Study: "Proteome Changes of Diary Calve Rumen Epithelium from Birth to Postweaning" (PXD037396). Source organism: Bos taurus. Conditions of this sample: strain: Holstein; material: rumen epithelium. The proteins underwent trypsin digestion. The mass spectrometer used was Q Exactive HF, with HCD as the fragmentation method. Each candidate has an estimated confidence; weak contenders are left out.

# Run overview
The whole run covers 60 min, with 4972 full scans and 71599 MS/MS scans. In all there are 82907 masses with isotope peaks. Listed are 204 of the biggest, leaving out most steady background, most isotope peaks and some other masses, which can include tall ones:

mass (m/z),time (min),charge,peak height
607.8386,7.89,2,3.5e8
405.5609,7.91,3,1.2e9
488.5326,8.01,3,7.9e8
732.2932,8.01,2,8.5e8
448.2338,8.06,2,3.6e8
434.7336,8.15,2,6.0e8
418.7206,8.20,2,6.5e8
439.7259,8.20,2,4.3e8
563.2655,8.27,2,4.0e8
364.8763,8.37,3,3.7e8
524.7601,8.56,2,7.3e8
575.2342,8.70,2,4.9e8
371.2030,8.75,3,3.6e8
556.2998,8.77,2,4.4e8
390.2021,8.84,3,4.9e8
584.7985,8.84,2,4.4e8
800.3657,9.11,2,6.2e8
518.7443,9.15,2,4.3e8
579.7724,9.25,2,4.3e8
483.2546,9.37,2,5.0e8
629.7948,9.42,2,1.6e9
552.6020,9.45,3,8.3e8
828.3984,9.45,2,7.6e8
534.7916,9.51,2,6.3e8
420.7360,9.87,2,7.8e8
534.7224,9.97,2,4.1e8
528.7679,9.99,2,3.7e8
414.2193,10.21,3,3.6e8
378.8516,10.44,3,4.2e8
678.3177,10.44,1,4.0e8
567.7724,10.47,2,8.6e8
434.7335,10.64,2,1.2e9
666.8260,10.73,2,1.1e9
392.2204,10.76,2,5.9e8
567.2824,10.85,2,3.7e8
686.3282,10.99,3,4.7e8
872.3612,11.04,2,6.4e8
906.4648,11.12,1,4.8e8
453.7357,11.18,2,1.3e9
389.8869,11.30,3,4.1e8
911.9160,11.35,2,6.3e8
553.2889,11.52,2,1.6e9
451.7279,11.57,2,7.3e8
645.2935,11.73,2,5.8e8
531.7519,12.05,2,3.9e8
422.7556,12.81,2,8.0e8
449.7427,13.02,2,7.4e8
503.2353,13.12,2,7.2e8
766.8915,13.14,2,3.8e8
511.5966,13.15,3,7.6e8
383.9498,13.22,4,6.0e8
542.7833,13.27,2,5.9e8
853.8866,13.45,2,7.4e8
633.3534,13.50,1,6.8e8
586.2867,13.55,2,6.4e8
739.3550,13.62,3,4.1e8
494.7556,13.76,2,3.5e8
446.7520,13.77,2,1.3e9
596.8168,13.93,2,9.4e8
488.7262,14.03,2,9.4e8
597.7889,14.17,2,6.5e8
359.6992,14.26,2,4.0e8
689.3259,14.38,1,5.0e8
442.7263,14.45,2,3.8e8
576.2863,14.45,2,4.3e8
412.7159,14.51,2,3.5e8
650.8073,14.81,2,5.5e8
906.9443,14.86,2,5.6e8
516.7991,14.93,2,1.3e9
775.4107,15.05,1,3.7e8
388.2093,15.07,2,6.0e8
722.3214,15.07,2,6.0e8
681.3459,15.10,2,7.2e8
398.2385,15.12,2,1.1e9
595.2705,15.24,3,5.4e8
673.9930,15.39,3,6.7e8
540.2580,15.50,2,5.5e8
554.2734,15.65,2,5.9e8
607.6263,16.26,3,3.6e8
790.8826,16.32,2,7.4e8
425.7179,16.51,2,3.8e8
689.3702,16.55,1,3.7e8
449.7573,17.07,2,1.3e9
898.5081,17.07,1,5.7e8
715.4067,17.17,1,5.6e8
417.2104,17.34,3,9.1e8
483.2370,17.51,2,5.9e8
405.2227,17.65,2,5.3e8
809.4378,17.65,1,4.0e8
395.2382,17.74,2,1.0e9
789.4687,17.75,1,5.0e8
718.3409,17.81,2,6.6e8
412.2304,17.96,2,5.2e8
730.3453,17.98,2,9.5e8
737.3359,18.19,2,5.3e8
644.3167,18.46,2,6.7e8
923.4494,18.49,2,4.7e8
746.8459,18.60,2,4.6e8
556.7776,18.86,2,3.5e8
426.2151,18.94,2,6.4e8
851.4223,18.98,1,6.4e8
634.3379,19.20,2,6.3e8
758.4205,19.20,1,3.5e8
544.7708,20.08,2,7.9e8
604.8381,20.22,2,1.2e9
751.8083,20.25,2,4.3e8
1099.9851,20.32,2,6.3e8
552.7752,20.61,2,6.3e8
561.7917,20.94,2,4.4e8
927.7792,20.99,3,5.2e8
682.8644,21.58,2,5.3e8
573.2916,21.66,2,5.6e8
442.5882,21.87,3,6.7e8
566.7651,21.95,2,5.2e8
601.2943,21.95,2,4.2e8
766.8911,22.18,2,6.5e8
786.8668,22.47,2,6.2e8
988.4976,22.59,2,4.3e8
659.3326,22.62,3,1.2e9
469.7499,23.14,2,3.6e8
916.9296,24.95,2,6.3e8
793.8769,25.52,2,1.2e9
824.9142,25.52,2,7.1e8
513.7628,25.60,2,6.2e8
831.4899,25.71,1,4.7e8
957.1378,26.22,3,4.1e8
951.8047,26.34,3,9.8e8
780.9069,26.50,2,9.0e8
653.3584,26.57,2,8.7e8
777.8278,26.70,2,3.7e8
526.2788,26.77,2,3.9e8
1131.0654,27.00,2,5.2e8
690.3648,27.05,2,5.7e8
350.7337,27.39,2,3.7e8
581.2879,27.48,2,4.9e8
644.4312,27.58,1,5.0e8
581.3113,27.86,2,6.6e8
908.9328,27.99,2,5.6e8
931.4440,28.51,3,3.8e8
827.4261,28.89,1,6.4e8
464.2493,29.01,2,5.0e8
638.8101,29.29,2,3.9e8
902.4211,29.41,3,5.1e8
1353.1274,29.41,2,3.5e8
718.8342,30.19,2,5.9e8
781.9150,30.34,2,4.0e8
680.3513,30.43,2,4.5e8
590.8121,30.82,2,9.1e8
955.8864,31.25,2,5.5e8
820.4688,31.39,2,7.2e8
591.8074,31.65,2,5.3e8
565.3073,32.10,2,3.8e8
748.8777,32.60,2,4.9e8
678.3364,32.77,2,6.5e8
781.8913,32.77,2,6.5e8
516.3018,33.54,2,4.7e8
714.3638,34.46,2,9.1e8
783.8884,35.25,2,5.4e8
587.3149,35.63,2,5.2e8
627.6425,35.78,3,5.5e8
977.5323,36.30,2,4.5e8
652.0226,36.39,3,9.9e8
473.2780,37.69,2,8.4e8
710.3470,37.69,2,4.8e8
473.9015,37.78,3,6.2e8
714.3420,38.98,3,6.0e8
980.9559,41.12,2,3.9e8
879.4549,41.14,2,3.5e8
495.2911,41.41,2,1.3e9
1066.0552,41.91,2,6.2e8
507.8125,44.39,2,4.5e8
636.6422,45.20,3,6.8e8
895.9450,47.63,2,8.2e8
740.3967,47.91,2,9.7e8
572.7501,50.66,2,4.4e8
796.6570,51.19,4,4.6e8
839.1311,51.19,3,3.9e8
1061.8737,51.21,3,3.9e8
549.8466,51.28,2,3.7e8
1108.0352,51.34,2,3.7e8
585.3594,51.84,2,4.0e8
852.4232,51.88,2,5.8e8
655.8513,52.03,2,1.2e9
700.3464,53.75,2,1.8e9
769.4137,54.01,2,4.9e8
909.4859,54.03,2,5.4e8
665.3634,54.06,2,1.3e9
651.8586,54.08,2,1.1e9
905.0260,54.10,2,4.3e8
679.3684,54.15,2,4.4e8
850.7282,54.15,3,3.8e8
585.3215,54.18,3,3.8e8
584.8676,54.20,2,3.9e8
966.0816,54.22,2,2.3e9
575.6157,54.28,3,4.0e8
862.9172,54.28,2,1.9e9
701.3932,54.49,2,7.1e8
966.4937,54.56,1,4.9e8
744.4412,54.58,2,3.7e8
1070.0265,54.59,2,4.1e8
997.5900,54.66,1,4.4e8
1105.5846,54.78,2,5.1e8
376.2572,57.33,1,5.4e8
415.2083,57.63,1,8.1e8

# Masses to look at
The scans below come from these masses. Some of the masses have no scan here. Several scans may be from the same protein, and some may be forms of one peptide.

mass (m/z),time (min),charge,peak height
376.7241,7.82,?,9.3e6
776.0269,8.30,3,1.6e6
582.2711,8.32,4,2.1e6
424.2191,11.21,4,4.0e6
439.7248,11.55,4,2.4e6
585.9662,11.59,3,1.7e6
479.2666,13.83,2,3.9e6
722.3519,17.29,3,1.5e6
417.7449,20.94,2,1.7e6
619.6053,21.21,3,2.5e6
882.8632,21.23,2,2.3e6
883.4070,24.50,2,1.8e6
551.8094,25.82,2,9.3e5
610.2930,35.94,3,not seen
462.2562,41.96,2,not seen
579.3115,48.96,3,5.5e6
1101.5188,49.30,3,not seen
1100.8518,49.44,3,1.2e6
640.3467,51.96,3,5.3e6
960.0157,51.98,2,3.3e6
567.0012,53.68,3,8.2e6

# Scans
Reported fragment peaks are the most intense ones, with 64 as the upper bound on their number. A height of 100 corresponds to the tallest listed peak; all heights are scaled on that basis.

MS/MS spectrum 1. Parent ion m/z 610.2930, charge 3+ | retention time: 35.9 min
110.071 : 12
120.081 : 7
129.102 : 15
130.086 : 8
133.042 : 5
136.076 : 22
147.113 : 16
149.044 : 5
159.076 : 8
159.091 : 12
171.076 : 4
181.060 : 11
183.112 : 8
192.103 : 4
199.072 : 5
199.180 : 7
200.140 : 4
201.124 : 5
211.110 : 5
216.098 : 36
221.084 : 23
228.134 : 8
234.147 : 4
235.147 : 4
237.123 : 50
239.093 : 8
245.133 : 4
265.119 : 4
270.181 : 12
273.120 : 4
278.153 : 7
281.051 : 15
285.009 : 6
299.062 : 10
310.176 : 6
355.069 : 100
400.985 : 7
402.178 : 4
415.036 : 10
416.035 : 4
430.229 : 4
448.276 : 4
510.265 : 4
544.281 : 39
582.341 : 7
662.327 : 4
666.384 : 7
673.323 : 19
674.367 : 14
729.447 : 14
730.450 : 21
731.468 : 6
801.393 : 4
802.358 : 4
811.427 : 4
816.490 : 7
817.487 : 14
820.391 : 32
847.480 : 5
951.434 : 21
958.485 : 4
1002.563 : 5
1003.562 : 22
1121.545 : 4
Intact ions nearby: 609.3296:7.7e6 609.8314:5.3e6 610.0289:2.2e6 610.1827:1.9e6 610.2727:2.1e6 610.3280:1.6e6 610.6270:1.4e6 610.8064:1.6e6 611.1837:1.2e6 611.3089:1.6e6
Proposed sequence: LNC[+57.0215]TQC[+57.0215]LQHPWLMK
Certainty: 90%
Alternative assignments: none found
From: Myosin light chain kinase, smooth muscle (MYLK, Q28824)
Ions assigned:
| m/z | ion |
|---|---|
| 147.113 | y1 |
| 278.153 | y2 |
| 674.367 | y5 |
| 811.427 | y6 |
| 228.134 | b2 |
| 129.102 | y1-H2O |
| 130.086 | y1-NH3 |
| 211.110 | b2-NH3 |
| 200.140 | a2 |
| 110.071 | immonium H |
| 133.042 | immonium C(cam) |
| 159.091 | immonium W |
Likely co-fragmented peptide: VGIMFEPSAGGR (2+), giving b3 270.181, y6 544.281, y7 673.323, y8 820.391, y9 951.434, y11 1121.545

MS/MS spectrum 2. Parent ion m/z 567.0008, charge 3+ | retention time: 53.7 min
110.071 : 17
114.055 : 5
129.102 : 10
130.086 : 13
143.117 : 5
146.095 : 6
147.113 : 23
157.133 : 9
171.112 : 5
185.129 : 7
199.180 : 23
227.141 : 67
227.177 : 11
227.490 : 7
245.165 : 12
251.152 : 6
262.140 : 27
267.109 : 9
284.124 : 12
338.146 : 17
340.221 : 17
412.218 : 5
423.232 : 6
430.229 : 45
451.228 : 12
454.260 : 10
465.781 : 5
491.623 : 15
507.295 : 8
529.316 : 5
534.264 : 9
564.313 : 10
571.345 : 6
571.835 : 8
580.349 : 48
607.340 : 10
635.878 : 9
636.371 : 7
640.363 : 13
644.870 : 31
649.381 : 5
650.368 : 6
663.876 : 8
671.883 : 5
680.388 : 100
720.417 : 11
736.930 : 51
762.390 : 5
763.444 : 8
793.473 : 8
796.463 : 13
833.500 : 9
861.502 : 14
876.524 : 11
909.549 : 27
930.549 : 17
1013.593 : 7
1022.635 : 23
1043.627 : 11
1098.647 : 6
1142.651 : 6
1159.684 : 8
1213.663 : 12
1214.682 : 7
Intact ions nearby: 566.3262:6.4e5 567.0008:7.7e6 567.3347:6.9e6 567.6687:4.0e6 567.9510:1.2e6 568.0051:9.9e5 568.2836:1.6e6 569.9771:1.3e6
Proposed sequence: [+42.0106]-ALLAEHLLRPLPADK
Certainty: 99%
Alternative assignments: none found
From: Glycolipid transfer protein (GLTP, P68265)
Ions assigned:
| m/z | ion |
|---|---|
| 147.113 | y1 |
| 262.140 | y2 |
| 430.229 | y4 |
| 640.363 | y6 |
| 796.463 | y7 |
| 909.549 | y8 |
| 1022.635 | y9 |
| 1159.684 | y10 |
| 580.349 | y10²⁺ |
| 644.870 | y11²⁺ |
| 680.388 | y12²⁺ |
| 736.930 | y13²⁺ |
| 491.623 | y13³⁺ |
| 793.473 | y14²⁺ |
| 529.316 | y14³⁺ |
| 114.055 | b1 |
| 227.141 | b2 |
| 340.221 | b3 |
| 129.102 | y1-H2O |
| 130.086 | y1-NH3 |
| 412.218 | y4-H2O |
| 571.345 | y10-H2O²⁺ |
| 571.835 | y10-NH3²⁺ |
| 671.883 | y12-NH3²⁺ |
| 157.133 | internal LA-CO |
| 185.129 | internal LA |
| 199.180 | internal LL-CO |
| 227.177 | internal LL |
| 251.152 | internal HL |
| 267.109 | internal EH |
| 284.124 | internal PAD |
| 338.146 | internal AEH |
| 451.228 | internal LAEH |
| 110.071 | immonium H |

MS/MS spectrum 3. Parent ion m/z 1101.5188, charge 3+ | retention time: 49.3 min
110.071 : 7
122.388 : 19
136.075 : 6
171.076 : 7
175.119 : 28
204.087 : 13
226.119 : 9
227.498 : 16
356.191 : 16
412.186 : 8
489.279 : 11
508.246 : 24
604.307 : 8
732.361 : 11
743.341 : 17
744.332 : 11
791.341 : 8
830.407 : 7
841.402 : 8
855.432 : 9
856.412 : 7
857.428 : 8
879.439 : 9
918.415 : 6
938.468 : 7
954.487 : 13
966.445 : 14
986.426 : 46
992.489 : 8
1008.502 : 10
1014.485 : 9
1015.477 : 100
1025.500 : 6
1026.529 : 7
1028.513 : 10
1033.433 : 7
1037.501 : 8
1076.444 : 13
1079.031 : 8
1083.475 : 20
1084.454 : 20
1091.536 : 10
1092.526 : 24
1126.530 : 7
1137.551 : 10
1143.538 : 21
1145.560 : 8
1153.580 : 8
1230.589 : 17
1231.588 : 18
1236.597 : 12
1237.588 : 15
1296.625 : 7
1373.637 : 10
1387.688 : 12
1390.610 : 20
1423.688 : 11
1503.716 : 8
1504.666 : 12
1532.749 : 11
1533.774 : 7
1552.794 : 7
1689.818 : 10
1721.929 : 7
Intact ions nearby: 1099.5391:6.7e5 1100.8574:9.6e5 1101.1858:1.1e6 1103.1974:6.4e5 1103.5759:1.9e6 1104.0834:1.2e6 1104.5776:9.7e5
Proposed sequence: LNQLEEQVAGAVQAC[+57.0215]GQLC[+57.0215]SGAPGEQDSQVR via the M+3 peak
Certainty: 85%
Alternative assignments: anything else, probability 15%
From: EMILIN-1 (EMILIN1, E1BLS8)
Ions assigned:
| m/z | ion |
|---|---|
| 175.119 | y1 |
| 489.279 | y4 |
| 604.307 | y5 |
| 732.361 | y6 |
| 918.415 | y8 |
| 1015.477 | y9 |
| 508.246 | y9²⁺ |
| 1143.538 | y11 |
| 1230.589 | y12 |
| 1390.610 | y13 |
| 356.191 | b3 |
| 855.432 | b7 |
| 954.487 | b8 |
| 1153.580 | b11 |
| 1126.530 | y11-NH3 |
| 743.341 | y14-H2O²⁺ |
| 1008.502 | b9-NH3 |
| 226.119 | internal GAP |
| 412.186 | internal PGEQ |
| 1231.588 | y12 iso1 |

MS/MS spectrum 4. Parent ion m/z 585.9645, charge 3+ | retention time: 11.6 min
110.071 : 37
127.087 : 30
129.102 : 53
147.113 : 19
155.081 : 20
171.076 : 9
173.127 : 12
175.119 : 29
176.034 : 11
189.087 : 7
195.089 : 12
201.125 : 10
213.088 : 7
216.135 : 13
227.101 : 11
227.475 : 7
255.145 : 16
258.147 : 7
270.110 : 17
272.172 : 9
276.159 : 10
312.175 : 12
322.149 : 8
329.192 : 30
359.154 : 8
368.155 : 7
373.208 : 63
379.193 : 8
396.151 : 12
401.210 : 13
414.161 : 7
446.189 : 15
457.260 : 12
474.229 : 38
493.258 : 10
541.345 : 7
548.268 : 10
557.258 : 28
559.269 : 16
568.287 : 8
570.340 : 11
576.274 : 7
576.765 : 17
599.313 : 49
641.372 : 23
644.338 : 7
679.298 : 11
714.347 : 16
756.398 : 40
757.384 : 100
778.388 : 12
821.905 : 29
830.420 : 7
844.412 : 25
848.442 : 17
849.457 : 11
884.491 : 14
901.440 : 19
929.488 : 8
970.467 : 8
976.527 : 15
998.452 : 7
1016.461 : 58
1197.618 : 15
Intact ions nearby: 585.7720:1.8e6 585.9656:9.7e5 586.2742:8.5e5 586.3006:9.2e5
Proposed sequence: ISKDDPSEKDALQPGR
Certainty: 98%
Alternative assignments: none found
From: Fructose-1,6-bisphosphatase 1 (FBP1, Q3SZB7)
Ions assigned:
| m/z | ion |
|---|---|
| 175.119 | y1 |
| 329.192 | y3 |
| 570.340 | y5 |
| 641.372 | y6 |
| 756.398 | y7 |
| 884.491 | y8 |
| 1197.618 | y11 |
| 599.313 | y11²⁺ |
| 778.388 | y14²⁺ |
| 821.905 | y15²⁺ |
| 548.268 | y15³⁺ |
| 201.125 | b2 |
| 559.269 | b5 |
| 714.347 | b13²⁺ |
| 173.127 | a2 |
| 359.154 | internal KDD |
| 446.189 | internal SKDD |
| 557.258 | internal PSEKD |

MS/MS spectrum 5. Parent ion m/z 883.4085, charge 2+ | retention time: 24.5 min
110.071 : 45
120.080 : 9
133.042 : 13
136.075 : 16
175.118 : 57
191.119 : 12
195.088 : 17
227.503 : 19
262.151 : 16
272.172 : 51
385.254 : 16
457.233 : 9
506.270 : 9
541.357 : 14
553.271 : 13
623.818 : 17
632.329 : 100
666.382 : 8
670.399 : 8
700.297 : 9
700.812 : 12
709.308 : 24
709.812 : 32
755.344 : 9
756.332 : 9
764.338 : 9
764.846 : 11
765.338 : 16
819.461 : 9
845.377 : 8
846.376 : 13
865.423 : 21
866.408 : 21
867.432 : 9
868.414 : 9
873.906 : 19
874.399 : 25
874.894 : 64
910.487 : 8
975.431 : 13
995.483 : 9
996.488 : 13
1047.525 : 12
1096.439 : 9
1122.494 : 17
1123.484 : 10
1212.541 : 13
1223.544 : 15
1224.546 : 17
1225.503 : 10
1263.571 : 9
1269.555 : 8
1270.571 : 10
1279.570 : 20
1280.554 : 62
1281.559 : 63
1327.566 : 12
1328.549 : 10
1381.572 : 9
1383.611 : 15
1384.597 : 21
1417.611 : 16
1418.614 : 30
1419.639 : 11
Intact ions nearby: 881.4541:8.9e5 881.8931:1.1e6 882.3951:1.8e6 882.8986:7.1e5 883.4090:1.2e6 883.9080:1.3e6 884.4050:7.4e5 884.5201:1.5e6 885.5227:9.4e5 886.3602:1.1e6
Proposed sequence: C[+39.9949]MIDQAHQEERPIR
Certainty: 35%
Alternative assignments: anything else, probability 65%
From: Eukaryotic translation initiation factor 3 subunit K (EIF3K, Q3T0V3), if the peptide is right
Ions assigned:
| m/z | ion |
|---|---|
| 175.118 | y1 |
| 385.254 | y3 |
| 541.357 | y4 |
| 670.399 | y5 |
| 632.329 | y10²⁺ |
| 1096.439 | b9 |
| 1381.572 | b11 |
| 910.487 | y7-NH3 |
| 1047.525 | y8-NH3 |
| 623.818 | y10-NH3²⁺ |
| 874.399 | prec-H2O²⁺ |
| 874.894 | prec-NH3²⁺ |
| 110.071 | immonium H |

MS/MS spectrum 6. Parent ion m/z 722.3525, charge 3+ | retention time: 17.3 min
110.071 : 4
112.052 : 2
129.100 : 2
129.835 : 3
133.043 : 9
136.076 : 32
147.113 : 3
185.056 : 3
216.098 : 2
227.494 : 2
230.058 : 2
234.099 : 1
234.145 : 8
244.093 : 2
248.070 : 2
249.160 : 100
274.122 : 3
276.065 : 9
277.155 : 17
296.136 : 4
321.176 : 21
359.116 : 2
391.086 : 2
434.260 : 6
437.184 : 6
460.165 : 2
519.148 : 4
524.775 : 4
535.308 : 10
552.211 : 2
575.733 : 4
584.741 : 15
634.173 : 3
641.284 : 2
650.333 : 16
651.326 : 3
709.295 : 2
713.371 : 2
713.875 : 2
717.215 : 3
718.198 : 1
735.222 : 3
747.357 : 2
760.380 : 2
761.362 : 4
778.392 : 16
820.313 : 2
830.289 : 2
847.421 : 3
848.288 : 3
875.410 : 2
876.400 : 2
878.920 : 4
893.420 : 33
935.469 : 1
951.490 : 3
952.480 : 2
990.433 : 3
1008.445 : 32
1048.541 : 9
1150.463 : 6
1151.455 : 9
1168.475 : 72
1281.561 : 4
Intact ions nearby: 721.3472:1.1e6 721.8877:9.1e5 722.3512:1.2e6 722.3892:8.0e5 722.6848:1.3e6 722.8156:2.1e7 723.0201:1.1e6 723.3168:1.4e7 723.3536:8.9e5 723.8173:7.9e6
Proposed sequence: GTHLGGASGQGGHPPGYTSLASR
Certainty: 60%
Alternative assignments: anything else, probability 40%
From: EMILIN-1 (EMILIN1, E1BLS8), if the peptide is right
Ions assigned:
| m/z | ion |
|---|---|
| 951.490 | y9 |
| 1048.541 | y10 |
| 524.775 | y10²⁺ |
| 650.333 | y13²⁺ |
| 878.920 | y19²⁺ |
| 935.469 | y20²⁺ |
| 296.136 | b3 |
| 110.071 | immonium H |
| 136.076 | immonium Y |

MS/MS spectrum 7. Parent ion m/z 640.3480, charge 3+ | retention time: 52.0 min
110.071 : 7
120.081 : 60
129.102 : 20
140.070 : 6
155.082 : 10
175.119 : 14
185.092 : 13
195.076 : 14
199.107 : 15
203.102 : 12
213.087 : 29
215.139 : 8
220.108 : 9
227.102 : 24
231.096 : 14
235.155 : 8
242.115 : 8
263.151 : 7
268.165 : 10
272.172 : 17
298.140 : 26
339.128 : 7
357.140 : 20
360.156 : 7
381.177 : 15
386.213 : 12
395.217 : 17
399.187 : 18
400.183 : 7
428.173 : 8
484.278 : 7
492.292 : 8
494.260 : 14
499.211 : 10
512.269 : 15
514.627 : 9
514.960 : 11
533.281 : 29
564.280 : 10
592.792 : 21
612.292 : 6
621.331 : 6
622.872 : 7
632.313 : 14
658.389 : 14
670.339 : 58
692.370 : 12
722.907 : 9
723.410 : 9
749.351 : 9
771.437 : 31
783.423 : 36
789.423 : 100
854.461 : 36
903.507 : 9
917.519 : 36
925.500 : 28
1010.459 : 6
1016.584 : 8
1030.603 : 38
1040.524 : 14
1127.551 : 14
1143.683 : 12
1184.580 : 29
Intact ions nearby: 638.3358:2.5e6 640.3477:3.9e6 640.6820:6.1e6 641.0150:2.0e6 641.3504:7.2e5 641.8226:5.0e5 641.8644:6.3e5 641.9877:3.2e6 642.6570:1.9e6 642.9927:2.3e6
Proposed sequence: ETFPEATIIKPAEIFGR
Certainty: 99%
Alternative assignments: none found
From: NADH dehydrogenase [ubiquinone] 1 alpha subcomplex subunit 9, mitochondrial (NDUFA9, P34943)
Ions assigned:
| m/z | ion |
|---|---|
| 175.119 | y1 |
| 492.292 | y4 |
| 621.331 | y5 |
| 692.370 | y6 |
| 789.423 | y7 |
| 395.217 | y7²⁺ |
| 917.519 | y8 |
| 1030.603 | y9 |
| 1143.683 | y10 |
| 622.872 | y11²⁺ |
| 658.389 | y12²⁺ |
| 722.907 | y13²⁺ |
| 771.437 | y14²⁺ |
| 514.627 | y14³⁺ |
| 231.096 | b2 |
| 386.213 | y7-H2O²⁺ |
| 213.087 | b2-H2O |
| 360.156 | b3-H2O |
| 203.102 | a2 |
| 298.140 | internal PEA |
| 399.187 | internal PEAT |
| 512.269 | internal PEATI |
| 120.081 | immonium F |
| 514.960 | y14³⁺ iso1 |
| 723.410 | y13²⁺ iso1 |

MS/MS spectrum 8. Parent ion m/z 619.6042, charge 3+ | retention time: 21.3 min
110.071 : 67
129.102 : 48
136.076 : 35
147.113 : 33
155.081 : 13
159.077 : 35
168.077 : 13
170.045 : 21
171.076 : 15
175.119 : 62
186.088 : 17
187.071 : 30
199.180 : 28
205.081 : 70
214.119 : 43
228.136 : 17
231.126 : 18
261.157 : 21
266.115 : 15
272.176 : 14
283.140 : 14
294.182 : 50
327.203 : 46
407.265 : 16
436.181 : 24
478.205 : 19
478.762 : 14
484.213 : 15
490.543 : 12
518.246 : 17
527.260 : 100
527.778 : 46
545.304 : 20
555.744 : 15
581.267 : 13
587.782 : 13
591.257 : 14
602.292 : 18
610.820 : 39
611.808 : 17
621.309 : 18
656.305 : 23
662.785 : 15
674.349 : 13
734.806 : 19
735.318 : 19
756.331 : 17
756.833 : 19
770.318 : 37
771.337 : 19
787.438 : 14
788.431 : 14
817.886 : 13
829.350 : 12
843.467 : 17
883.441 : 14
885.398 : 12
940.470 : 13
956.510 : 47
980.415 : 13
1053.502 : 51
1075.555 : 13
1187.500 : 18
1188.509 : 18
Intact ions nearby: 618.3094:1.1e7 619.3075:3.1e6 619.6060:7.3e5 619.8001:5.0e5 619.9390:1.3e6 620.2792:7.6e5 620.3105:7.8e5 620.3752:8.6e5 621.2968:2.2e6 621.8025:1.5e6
Proposed sequence: DDKHGGYEDAVHSGALDA
Certainty: 90%
Alternative assignments: none found
From: T-complex protein 1 subunit alpha (TCP1, Q32L40)
Ions assigned:
| m/z | ion |
|---|---|
| 205.081 | y2 |
| 581.267 | y17³⁺ |
| 1187.500 | b11 |
| 662.785 | b12²⁺ |
| 734.806 | b14²⁺ |
| 770.318 | b15²⁺ |
| 187.071 | y2-H2O |
| 171.076 | b3-H2O²⁺ |
| 478.205 | b4-H2O |
| 110.071 | immonium H |
| 136.076 | immonium Y |
| 1188.509 | b11 iso1 |

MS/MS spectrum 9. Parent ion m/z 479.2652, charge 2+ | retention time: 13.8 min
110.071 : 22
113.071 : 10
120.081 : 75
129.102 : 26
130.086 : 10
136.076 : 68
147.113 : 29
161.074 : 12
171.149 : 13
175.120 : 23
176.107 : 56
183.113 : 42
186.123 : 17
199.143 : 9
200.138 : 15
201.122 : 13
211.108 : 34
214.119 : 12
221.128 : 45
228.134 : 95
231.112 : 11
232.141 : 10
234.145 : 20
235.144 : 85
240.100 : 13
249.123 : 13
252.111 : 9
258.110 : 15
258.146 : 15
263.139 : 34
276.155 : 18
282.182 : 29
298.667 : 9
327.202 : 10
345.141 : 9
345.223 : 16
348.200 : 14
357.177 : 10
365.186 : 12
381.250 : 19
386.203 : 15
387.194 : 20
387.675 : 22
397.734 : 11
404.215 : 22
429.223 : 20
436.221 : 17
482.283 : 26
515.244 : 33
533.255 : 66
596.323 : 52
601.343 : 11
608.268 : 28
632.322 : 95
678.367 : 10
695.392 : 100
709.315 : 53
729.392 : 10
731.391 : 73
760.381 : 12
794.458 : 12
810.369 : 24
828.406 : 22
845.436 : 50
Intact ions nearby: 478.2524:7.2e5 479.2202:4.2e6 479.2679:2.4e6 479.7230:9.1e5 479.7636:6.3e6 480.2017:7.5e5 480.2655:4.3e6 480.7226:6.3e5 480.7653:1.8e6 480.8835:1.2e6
Proposed sequence: YVVNHLGR
Certainty: 99%
Alternative assignments: none found
From: NADH dehydrogenase [ubiquinone] 1 alpha subcomplex subunit 9, mitochondrial (NDUFA9, P34943)
Ions assigned:
| m/z | ion |
|---|---|
| 175.120 | y1 |
| 232.141 | y2 |
| 345.223 | y3 |
| 482.283 | y4 |
| 596.323 | y5 |
| 298.667 | y5²⁺ |
| 695.392 | y6 |
| 348.200 | y6²⁺ |
| 794.458 | y7 |
| 397.734 | y7²⁺ |
| 263.139 | b2 |
| 678.367 | y6-NH3 |
| 235.144 | a2 |
| 110.071 | immonium H |
| 136.076 | immonium Y |
Likely co-fragmented peptide: FTTGDAMSK (2+), giving y1 147.113, y2 234.145, b2 249.123, y3 365.186, y4 436.221, y6 608.268, y7 709.315, y8 810.369

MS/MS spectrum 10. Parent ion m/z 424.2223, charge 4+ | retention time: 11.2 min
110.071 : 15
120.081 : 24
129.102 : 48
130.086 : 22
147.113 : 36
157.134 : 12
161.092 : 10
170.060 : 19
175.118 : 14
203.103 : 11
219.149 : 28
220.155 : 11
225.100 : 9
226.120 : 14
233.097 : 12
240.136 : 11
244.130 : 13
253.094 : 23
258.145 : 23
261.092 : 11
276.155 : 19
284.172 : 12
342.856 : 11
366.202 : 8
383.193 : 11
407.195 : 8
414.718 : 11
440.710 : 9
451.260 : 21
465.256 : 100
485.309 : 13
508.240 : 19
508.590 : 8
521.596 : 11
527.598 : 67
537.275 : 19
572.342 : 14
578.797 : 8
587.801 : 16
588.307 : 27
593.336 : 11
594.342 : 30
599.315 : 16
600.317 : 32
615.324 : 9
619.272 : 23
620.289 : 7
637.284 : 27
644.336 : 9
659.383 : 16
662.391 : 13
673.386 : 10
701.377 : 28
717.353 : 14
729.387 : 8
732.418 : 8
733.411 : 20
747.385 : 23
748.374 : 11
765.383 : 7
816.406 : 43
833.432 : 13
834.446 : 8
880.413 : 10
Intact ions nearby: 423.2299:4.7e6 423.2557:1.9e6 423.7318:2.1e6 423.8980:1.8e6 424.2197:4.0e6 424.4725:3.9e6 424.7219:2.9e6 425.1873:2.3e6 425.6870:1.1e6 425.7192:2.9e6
Proposed sequence: DALTAEKSKIETEMK
Certainty: 85%
Alternative assignments: anything else, probability 15%
From: Calcyclin-binding protein (CACYBP, Q3T168)
Ions assigned:
| m/z | ion |
|---|---|
| 147.113 | y1 |
| 407.195 | y3 |
| 508.240 | y4 |
| 637.284 | y5 |
| 729.387 | b7 |
| 816.406 | b8 |
| 644.336 | b12²⁺ |
| 129.102 | y1-H2O |
| 130.086 | y1-NH3 |
| 619.272 | y5-H2O |
| 383.193 | b4-H2O |
| 765.383 | b14-H2O²⁺ |
| 701.377 | a7 |

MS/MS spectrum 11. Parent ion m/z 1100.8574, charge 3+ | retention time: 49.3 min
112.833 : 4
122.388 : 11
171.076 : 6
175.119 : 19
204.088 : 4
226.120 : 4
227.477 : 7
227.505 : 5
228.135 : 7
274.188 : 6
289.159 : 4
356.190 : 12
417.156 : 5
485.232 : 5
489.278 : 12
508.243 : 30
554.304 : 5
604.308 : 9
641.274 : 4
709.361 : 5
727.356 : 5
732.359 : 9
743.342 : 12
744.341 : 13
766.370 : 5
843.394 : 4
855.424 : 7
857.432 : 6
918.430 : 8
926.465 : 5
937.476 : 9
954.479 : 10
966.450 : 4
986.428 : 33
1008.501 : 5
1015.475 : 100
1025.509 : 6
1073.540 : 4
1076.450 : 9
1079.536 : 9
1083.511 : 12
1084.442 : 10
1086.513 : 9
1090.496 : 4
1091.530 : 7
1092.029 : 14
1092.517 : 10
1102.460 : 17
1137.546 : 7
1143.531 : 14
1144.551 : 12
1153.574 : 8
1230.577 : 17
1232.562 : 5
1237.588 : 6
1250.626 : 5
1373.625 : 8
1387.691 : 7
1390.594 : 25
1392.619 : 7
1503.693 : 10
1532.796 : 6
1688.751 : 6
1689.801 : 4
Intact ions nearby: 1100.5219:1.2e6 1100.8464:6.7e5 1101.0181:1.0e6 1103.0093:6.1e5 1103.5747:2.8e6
Proposed sequence: LNQLEEQVAGAVQAC[+57.0215]GQLC[+57.0215]SGAPGEQDSQVR via the M+1 peak
Certainty: 95%
Alternative assignments: none found
From: EMILIN-1 (EMILIN1, E1BLS8)
Ions assigned:
| m/z | ion |
|---|---|
| 175.119 | y1 |
| 274.188 | y2 |
| 489.278 | y4 |
| 604.308 | y5 |
| 732.359 | y6 |
| 918.430 | y8 |
| 1015.475 | y9 |
| 508.243 | y9²⁺ |
| 1086.513 | y10 |
| 1143.531 | y11 |
| 1230.577 | y12 |
| 1390.594 | y13 |
| 1503.693 | y14 |
| 1688.751 | y16 |
| 228.135 | b2 |
| 356.190 | b3 |
| 727.356 | b6 |
| 855.424 | b7 |
| 954.479 | b8 |
| 1025.509 | b9 |
| 1153.574 | b11 |
| 843.394 | y7-H2O |
| 743.342 | y14-H2O²⁺ |
| 709.361 | b6-H2O |
| 937.476 | b8-NH3 |
| 1008.501 | b9-NH3 |
| 226.120 | internal GAP |
| 417.156 | internal QAC[+57.0215]G |
| 485.232 | internal NQLE |

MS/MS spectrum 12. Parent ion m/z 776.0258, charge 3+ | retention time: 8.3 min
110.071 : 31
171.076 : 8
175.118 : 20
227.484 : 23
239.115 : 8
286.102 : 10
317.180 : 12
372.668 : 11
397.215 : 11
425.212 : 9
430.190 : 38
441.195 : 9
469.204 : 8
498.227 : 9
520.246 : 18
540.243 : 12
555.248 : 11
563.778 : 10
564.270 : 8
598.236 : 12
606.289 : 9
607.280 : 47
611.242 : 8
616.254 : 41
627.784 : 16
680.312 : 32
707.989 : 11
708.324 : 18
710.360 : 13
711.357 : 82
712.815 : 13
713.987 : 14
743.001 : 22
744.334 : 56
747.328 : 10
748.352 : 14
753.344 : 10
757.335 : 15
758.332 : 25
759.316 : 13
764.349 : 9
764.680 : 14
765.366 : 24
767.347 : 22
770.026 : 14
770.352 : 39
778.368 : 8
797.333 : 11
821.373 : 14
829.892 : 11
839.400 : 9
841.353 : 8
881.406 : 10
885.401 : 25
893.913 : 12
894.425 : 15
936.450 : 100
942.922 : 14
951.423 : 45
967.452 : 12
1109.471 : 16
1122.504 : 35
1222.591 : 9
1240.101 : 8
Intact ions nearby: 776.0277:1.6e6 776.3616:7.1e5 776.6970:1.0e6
Proposed sequence: VSTHDQELGHLNNHHSGGGSSR
Certainty: 99%
Alternative assignments: none found
From: EMILIN-1 (EMILIN1, E1BLS8)
Ions assigned:
| m/z | ion |
|---|---|
| 175.118 | y1 |
| 520.246 | y6 |
| 607.280 | y7 |
| 744.334 | y8 |
| 372.668 | y8²⁺ |
| 881.406 | y9 |
| 441.195 | y9²⁺ |
| 498.227 | y10²⁺ |
| 1109.471 | y11 |
| 555.248 | y11²⁺ |
| 1222.591 | y12 |
| 680.312 | y13²⁺ |
| 765.366 | y15²⁺ |
| 829.892 | y16²⁺ |
| 893.913 | y17²⁺ |
| 951.423 | y18²⁺ |
| 713.987 | y20³⁺ |
| 743.001 | y21³⁺ |
| 425.212 | b4 |
| 540.243 | b5 |
| 797.333 | b7 |
| 967.452 | b9 |
| 821.373 | y16-NH3²⁺ |
| 885.401 | y17-NH3²⁺ |
| 942.922 | y18-NH3²⁺ |
| 397.215 | a4 |
| 770.026 | prec-H2O³⁺ |
| 770.352 | prec-NH3³⁺ |
| 239.115 | internal TH |
| 110.071 | immonium H |

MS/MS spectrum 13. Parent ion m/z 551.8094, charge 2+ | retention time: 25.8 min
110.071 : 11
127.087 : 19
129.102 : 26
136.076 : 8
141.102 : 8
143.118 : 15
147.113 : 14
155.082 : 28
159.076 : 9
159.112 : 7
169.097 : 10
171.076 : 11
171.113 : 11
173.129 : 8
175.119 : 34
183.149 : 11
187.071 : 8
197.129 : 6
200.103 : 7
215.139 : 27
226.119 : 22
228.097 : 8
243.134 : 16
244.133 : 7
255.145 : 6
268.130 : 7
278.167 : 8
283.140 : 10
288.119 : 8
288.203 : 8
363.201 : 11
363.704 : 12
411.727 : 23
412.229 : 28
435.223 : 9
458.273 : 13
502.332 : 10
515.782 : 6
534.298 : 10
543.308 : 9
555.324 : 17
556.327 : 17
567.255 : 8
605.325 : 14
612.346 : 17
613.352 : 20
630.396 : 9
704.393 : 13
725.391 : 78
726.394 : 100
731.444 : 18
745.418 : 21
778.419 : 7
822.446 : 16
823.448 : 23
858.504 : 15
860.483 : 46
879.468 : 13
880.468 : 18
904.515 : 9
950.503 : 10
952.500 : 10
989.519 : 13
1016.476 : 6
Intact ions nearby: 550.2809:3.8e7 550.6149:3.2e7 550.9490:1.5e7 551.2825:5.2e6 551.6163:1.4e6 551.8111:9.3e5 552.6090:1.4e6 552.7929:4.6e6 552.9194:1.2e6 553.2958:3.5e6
Proposed sequence: LEETQTLLR
Certainty: 99%
Alternative assignments: none found
From: Dynactin subunit 1 (DCTN1, A5PKJ3)
Ions assigned:
| m/z | ion |
|---|---|
| 175.119 | y1 |
| 288.203 | y2 |
| 502.332 | y4 |
| 630.396 | y5 |
| 731.444 | y6 |
| 860.483 | y7 |
| 989.519 | y8 |
| 243.134 | b2 |
| 215.139 | a2 |

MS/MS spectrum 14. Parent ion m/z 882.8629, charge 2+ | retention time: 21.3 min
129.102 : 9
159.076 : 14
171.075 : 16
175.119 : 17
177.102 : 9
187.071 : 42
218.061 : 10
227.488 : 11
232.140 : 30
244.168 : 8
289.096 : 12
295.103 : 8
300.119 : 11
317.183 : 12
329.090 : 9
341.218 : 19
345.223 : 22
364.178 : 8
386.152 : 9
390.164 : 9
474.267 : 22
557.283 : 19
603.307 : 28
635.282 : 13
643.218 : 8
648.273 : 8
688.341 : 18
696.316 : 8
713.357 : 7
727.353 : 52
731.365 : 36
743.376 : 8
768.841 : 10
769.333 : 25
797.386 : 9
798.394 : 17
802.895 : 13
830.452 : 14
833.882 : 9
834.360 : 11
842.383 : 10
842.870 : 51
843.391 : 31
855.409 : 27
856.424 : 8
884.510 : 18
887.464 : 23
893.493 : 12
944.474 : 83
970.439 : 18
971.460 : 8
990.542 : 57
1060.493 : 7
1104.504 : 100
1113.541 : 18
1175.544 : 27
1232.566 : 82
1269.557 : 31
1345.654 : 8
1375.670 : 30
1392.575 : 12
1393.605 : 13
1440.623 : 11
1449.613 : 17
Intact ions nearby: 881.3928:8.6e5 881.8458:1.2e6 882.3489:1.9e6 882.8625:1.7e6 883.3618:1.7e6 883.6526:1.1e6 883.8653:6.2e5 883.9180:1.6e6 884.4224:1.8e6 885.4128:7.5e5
Proposed sequence: GEEGC[+57.0215]GAC[+57.0215]GGVQEELGR
Certainty: 99%
Alternative assignments: none found
From: EMILIN-1 (EMILIN1, E1BLS8)
Ions assigned:
| m/z | ion |
|---|---|
| 175.119 | y1 |
| 232.140 | y2 |
| 345.223 | y3 |
| 474.267 | y4 |
| 603.307 | y5 |
| 731.365 | y6 |
| 887.464 | y8 |
| 944.474 | y9 |
| 1104.504 | y10 |
| 1175.544 | y11 |
| 1232.566 | y12 |
| 1392.575 | y13 |
| 1449.613 | y14 |
| 187.071 | b2 |
| 713.357 | y6-H2O |
| 643.218 | b7-H2O |
| 159.076 | a2 |
| 289.096 | internal C[+57.0215]GA |

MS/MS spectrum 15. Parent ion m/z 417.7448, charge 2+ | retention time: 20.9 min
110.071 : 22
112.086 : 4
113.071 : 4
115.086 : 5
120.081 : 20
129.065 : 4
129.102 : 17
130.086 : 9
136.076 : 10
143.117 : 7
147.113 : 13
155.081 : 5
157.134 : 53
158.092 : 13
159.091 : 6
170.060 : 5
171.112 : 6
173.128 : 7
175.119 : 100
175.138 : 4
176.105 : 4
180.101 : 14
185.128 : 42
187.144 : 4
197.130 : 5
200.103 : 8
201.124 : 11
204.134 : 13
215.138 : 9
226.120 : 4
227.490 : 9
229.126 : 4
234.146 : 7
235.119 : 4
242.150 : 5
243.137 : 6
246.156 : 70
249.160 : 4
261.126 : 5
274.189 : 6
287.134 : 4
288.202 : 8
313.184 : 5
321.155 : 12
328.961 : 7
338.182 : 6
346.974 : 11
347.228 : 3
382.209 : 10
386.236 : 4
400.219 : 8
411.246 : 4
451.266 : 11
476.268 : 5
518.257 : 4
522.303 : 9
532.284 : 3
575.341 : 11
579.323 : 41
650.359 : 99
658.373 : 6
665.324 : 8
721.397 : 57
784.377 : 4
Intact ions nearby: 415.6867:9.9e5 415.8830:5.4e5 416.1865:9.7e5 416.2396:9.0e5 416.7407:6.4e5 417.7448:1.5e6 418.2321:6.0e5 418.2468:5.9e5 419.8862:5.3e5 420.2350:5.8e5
Proposed sequence: LAAGALYR
Certainty: 99%
Alternative assignments: none found
From: Dynactin subunit 1 (DCTN1, A5PKJ3)
Ions assigned:
| m/z | ion |
|---|---|
| 175.119 | y1 |
| 338.182 | y2 |
| 451.266 | y3 |
| 522.303 | y4 |
| 579.323 | y5 |
| 650.359 | y6 |
| 721.397 | y7 |
| 185.128 | b2 |
| 313.184 | b4 |
| 158.092 | y1-NH3 |
| 321.155 | y2-NH3 |
| 157.134 | a2 |
| 129.065 | internal AG |
| 200.103 | internal AAG |
| 242.150 | internal GAL |
| 112.086 | immonium R-NH3 |
| 136.076 | immonium Y |

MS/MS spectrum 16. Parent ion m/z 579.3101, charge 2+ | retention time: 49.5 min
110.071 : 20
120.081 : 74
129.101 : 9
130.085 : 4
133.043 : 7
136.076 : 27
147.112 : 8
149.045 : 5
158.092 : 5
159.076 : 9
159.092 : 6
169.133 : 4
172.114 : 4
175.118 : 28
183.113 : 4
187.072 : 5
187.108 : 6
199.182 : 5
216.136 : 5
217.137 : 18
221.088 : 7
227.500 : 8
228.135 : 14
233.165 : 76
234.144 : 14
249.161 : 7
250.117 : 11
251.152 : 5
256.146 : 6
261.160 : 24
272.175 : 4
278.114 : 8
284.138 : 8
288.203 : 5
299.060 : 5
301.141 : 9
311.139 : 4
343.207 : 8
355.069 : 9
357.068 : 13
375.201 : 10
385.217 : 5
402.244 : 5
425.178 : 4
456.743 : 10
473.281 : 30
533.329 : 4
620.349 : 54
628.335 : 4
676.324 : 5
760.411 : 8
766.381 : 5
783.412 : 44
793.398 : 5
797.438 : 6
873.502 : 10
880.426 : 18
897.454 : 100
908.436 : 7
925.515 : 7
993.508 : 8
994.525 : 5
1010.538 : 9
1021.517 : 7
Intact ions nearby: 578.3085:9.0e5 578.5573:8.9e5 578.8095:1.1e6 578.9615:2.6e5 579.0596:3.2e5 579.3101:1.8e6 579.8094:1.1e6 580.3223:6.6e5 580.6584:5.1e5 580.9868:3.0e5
Proposed sequence: FLNYFANIR
Certainty: 99%
Alternative assignments: none found
From: NADH dehydrogenase [ubiquinone] 1 alpha subcomplex subunit 9, mitochondrial (NDUFA9, P34943)
Ions assigned:
| m/z | ion |
|---|---|
| 175.118 | y1 |
| 288.203 | y2 |
| 402.244 | y3 |
| 473.281 | y4 |
| 620.349 | y5 |
| 783.412 | y6 |
| 897.454 | y7 |
| 1010.538 | y8 |
| 261.160 | b2 |
| 375.201 | b3 |
| 158.092 | y1-NH3 |
| 385.217 | y3-NH3 |
| 766.381 | y6-NH3 |
| 880.426 | y7-NH3 |
| 993.508 | y8-NH3 |
| 233.165 | a2 |
| 228.135 | internal LN |
| 250.117 | internal NY-CO |
| 278.114 | internal NY |
| 311.139 | internal YF |
| 425.178 | internal NYF |
| 120.081 | immonium F |
| 136.076 | immonium Y |

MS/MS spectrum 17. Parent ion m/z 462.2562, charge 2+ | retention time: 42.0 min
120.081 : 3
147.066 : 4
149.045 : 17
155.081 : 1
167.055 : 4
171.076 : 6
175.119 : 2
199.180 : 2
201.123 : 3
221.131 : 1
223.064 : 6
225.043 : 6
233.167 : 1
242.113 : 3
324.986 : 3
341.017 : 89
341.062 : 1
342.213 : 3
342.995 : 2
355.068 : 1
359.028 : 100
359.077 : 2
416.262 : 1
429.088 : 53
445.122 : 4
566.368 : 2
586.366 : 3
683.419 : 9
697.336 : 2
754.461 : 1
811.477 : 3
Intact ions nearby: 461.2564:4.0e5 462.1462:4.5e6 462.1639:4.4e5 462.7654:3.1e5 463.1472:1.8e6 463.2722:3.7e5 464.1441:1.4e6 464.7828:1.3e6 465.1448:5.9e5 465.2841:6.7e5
Proposed sequence: LLLDMYR
Certainty: 90%
Alternative assignments: none found
From: E3 ubiquitin-protein ligase BRE1A (RNF20, A2VDP1)
Ions assigned:
| m/z | ion |
|---|---|
| 175.119 | y1 |
| 697.336 | y5 |
| 199.180 | a2 |

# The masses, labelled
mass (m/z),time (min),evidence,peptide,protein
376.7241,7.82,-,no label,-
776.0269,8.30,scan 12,VSTHDQELGHLNNHHSGGGSSR,EMILIN1
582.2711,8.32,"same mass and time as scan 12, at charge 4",VSTHDQELGHLNNHHSGGGSSR,EMILIN1
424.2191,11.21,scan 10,DALTAEKSKIETEMK,CACYBP
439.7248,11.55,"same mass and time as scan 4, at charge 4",ISKDDPSEKDALQPGR,FBP1
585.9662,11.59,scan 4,ISKDDPSEKDALQPGR,FBP1
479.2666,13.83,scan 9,YVVNHLGR,NDUFA9
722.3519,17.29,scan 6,GTHLGGASGQGGHPPGYTSLASR (uncertain),"EMILIN1, if the peptide is right"
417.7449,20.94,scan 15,LAAGALYR,DCTN1
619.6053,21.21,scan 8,DDKHGGYEDAVHSGALDA,TCP1
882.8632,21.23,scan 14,GEEGC[+57.0215]GAC[+57.0215]GGVQEELGR,EMILIN1
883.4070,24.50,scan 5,C[+39.9949]MIDQAHQEERPIR (only a guess),"EIF3K, if the peptide is right"
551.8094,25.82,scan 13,LEETQTLLR,DCTN1
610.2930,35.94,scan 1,LNC[+57.0215]TQC[+57.0215]LQHPWLMK,MYLK
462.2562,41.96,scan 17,LLLDMYR,RNF20
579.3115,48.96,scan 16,FLNYFANIR,NDUFA9
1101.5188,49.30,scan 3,LNQLEEQVAGAVQAC[+57.0215]GQLC[+57.0215]SGAPGEQDSQVR via the M+3 peak,EMILIN1
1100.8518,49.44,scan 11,LNQLEEQVAGAVQAC[+57.0215]GQLC[+57.0215]SGAPGEQDSQVR via the M+1 peak,EMILIN1
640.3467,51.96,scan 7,ETFPEATIIKPAEIFGR,NDUFA9
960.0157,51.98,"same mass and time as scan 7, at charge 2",ETFPEATIIKPAEIFGR,NDUFA9
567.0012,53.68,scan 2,[+42.0106]-ALLAEHLLRPLPADK,GLTP

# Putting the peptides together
- Scans 3, 11, 12 and 14: 3 peptides of EMILIN-1 (EMILIN1, E1BLS8). These scans cover residues 264-285, 474-504 and 588-604 of its 1026 residues. Scan 6 may belong here too.
- Scans 7, 9 and 16: 3 peptides of NADH dehydrogenase [ubiquinone] 1 alpha subcomplex subunit 9, mitochondrial (NDUFA9, P34943). These scans cover residues 68-75, 193-209 and 213-221 of its 380 residues.
- Scans 13 and 15: 2 peptides of Dynactin subunit 1 (DCTN1, A5PKJ3). These scans cover residues 961-969 and 1104-1111 of its 1239 residues.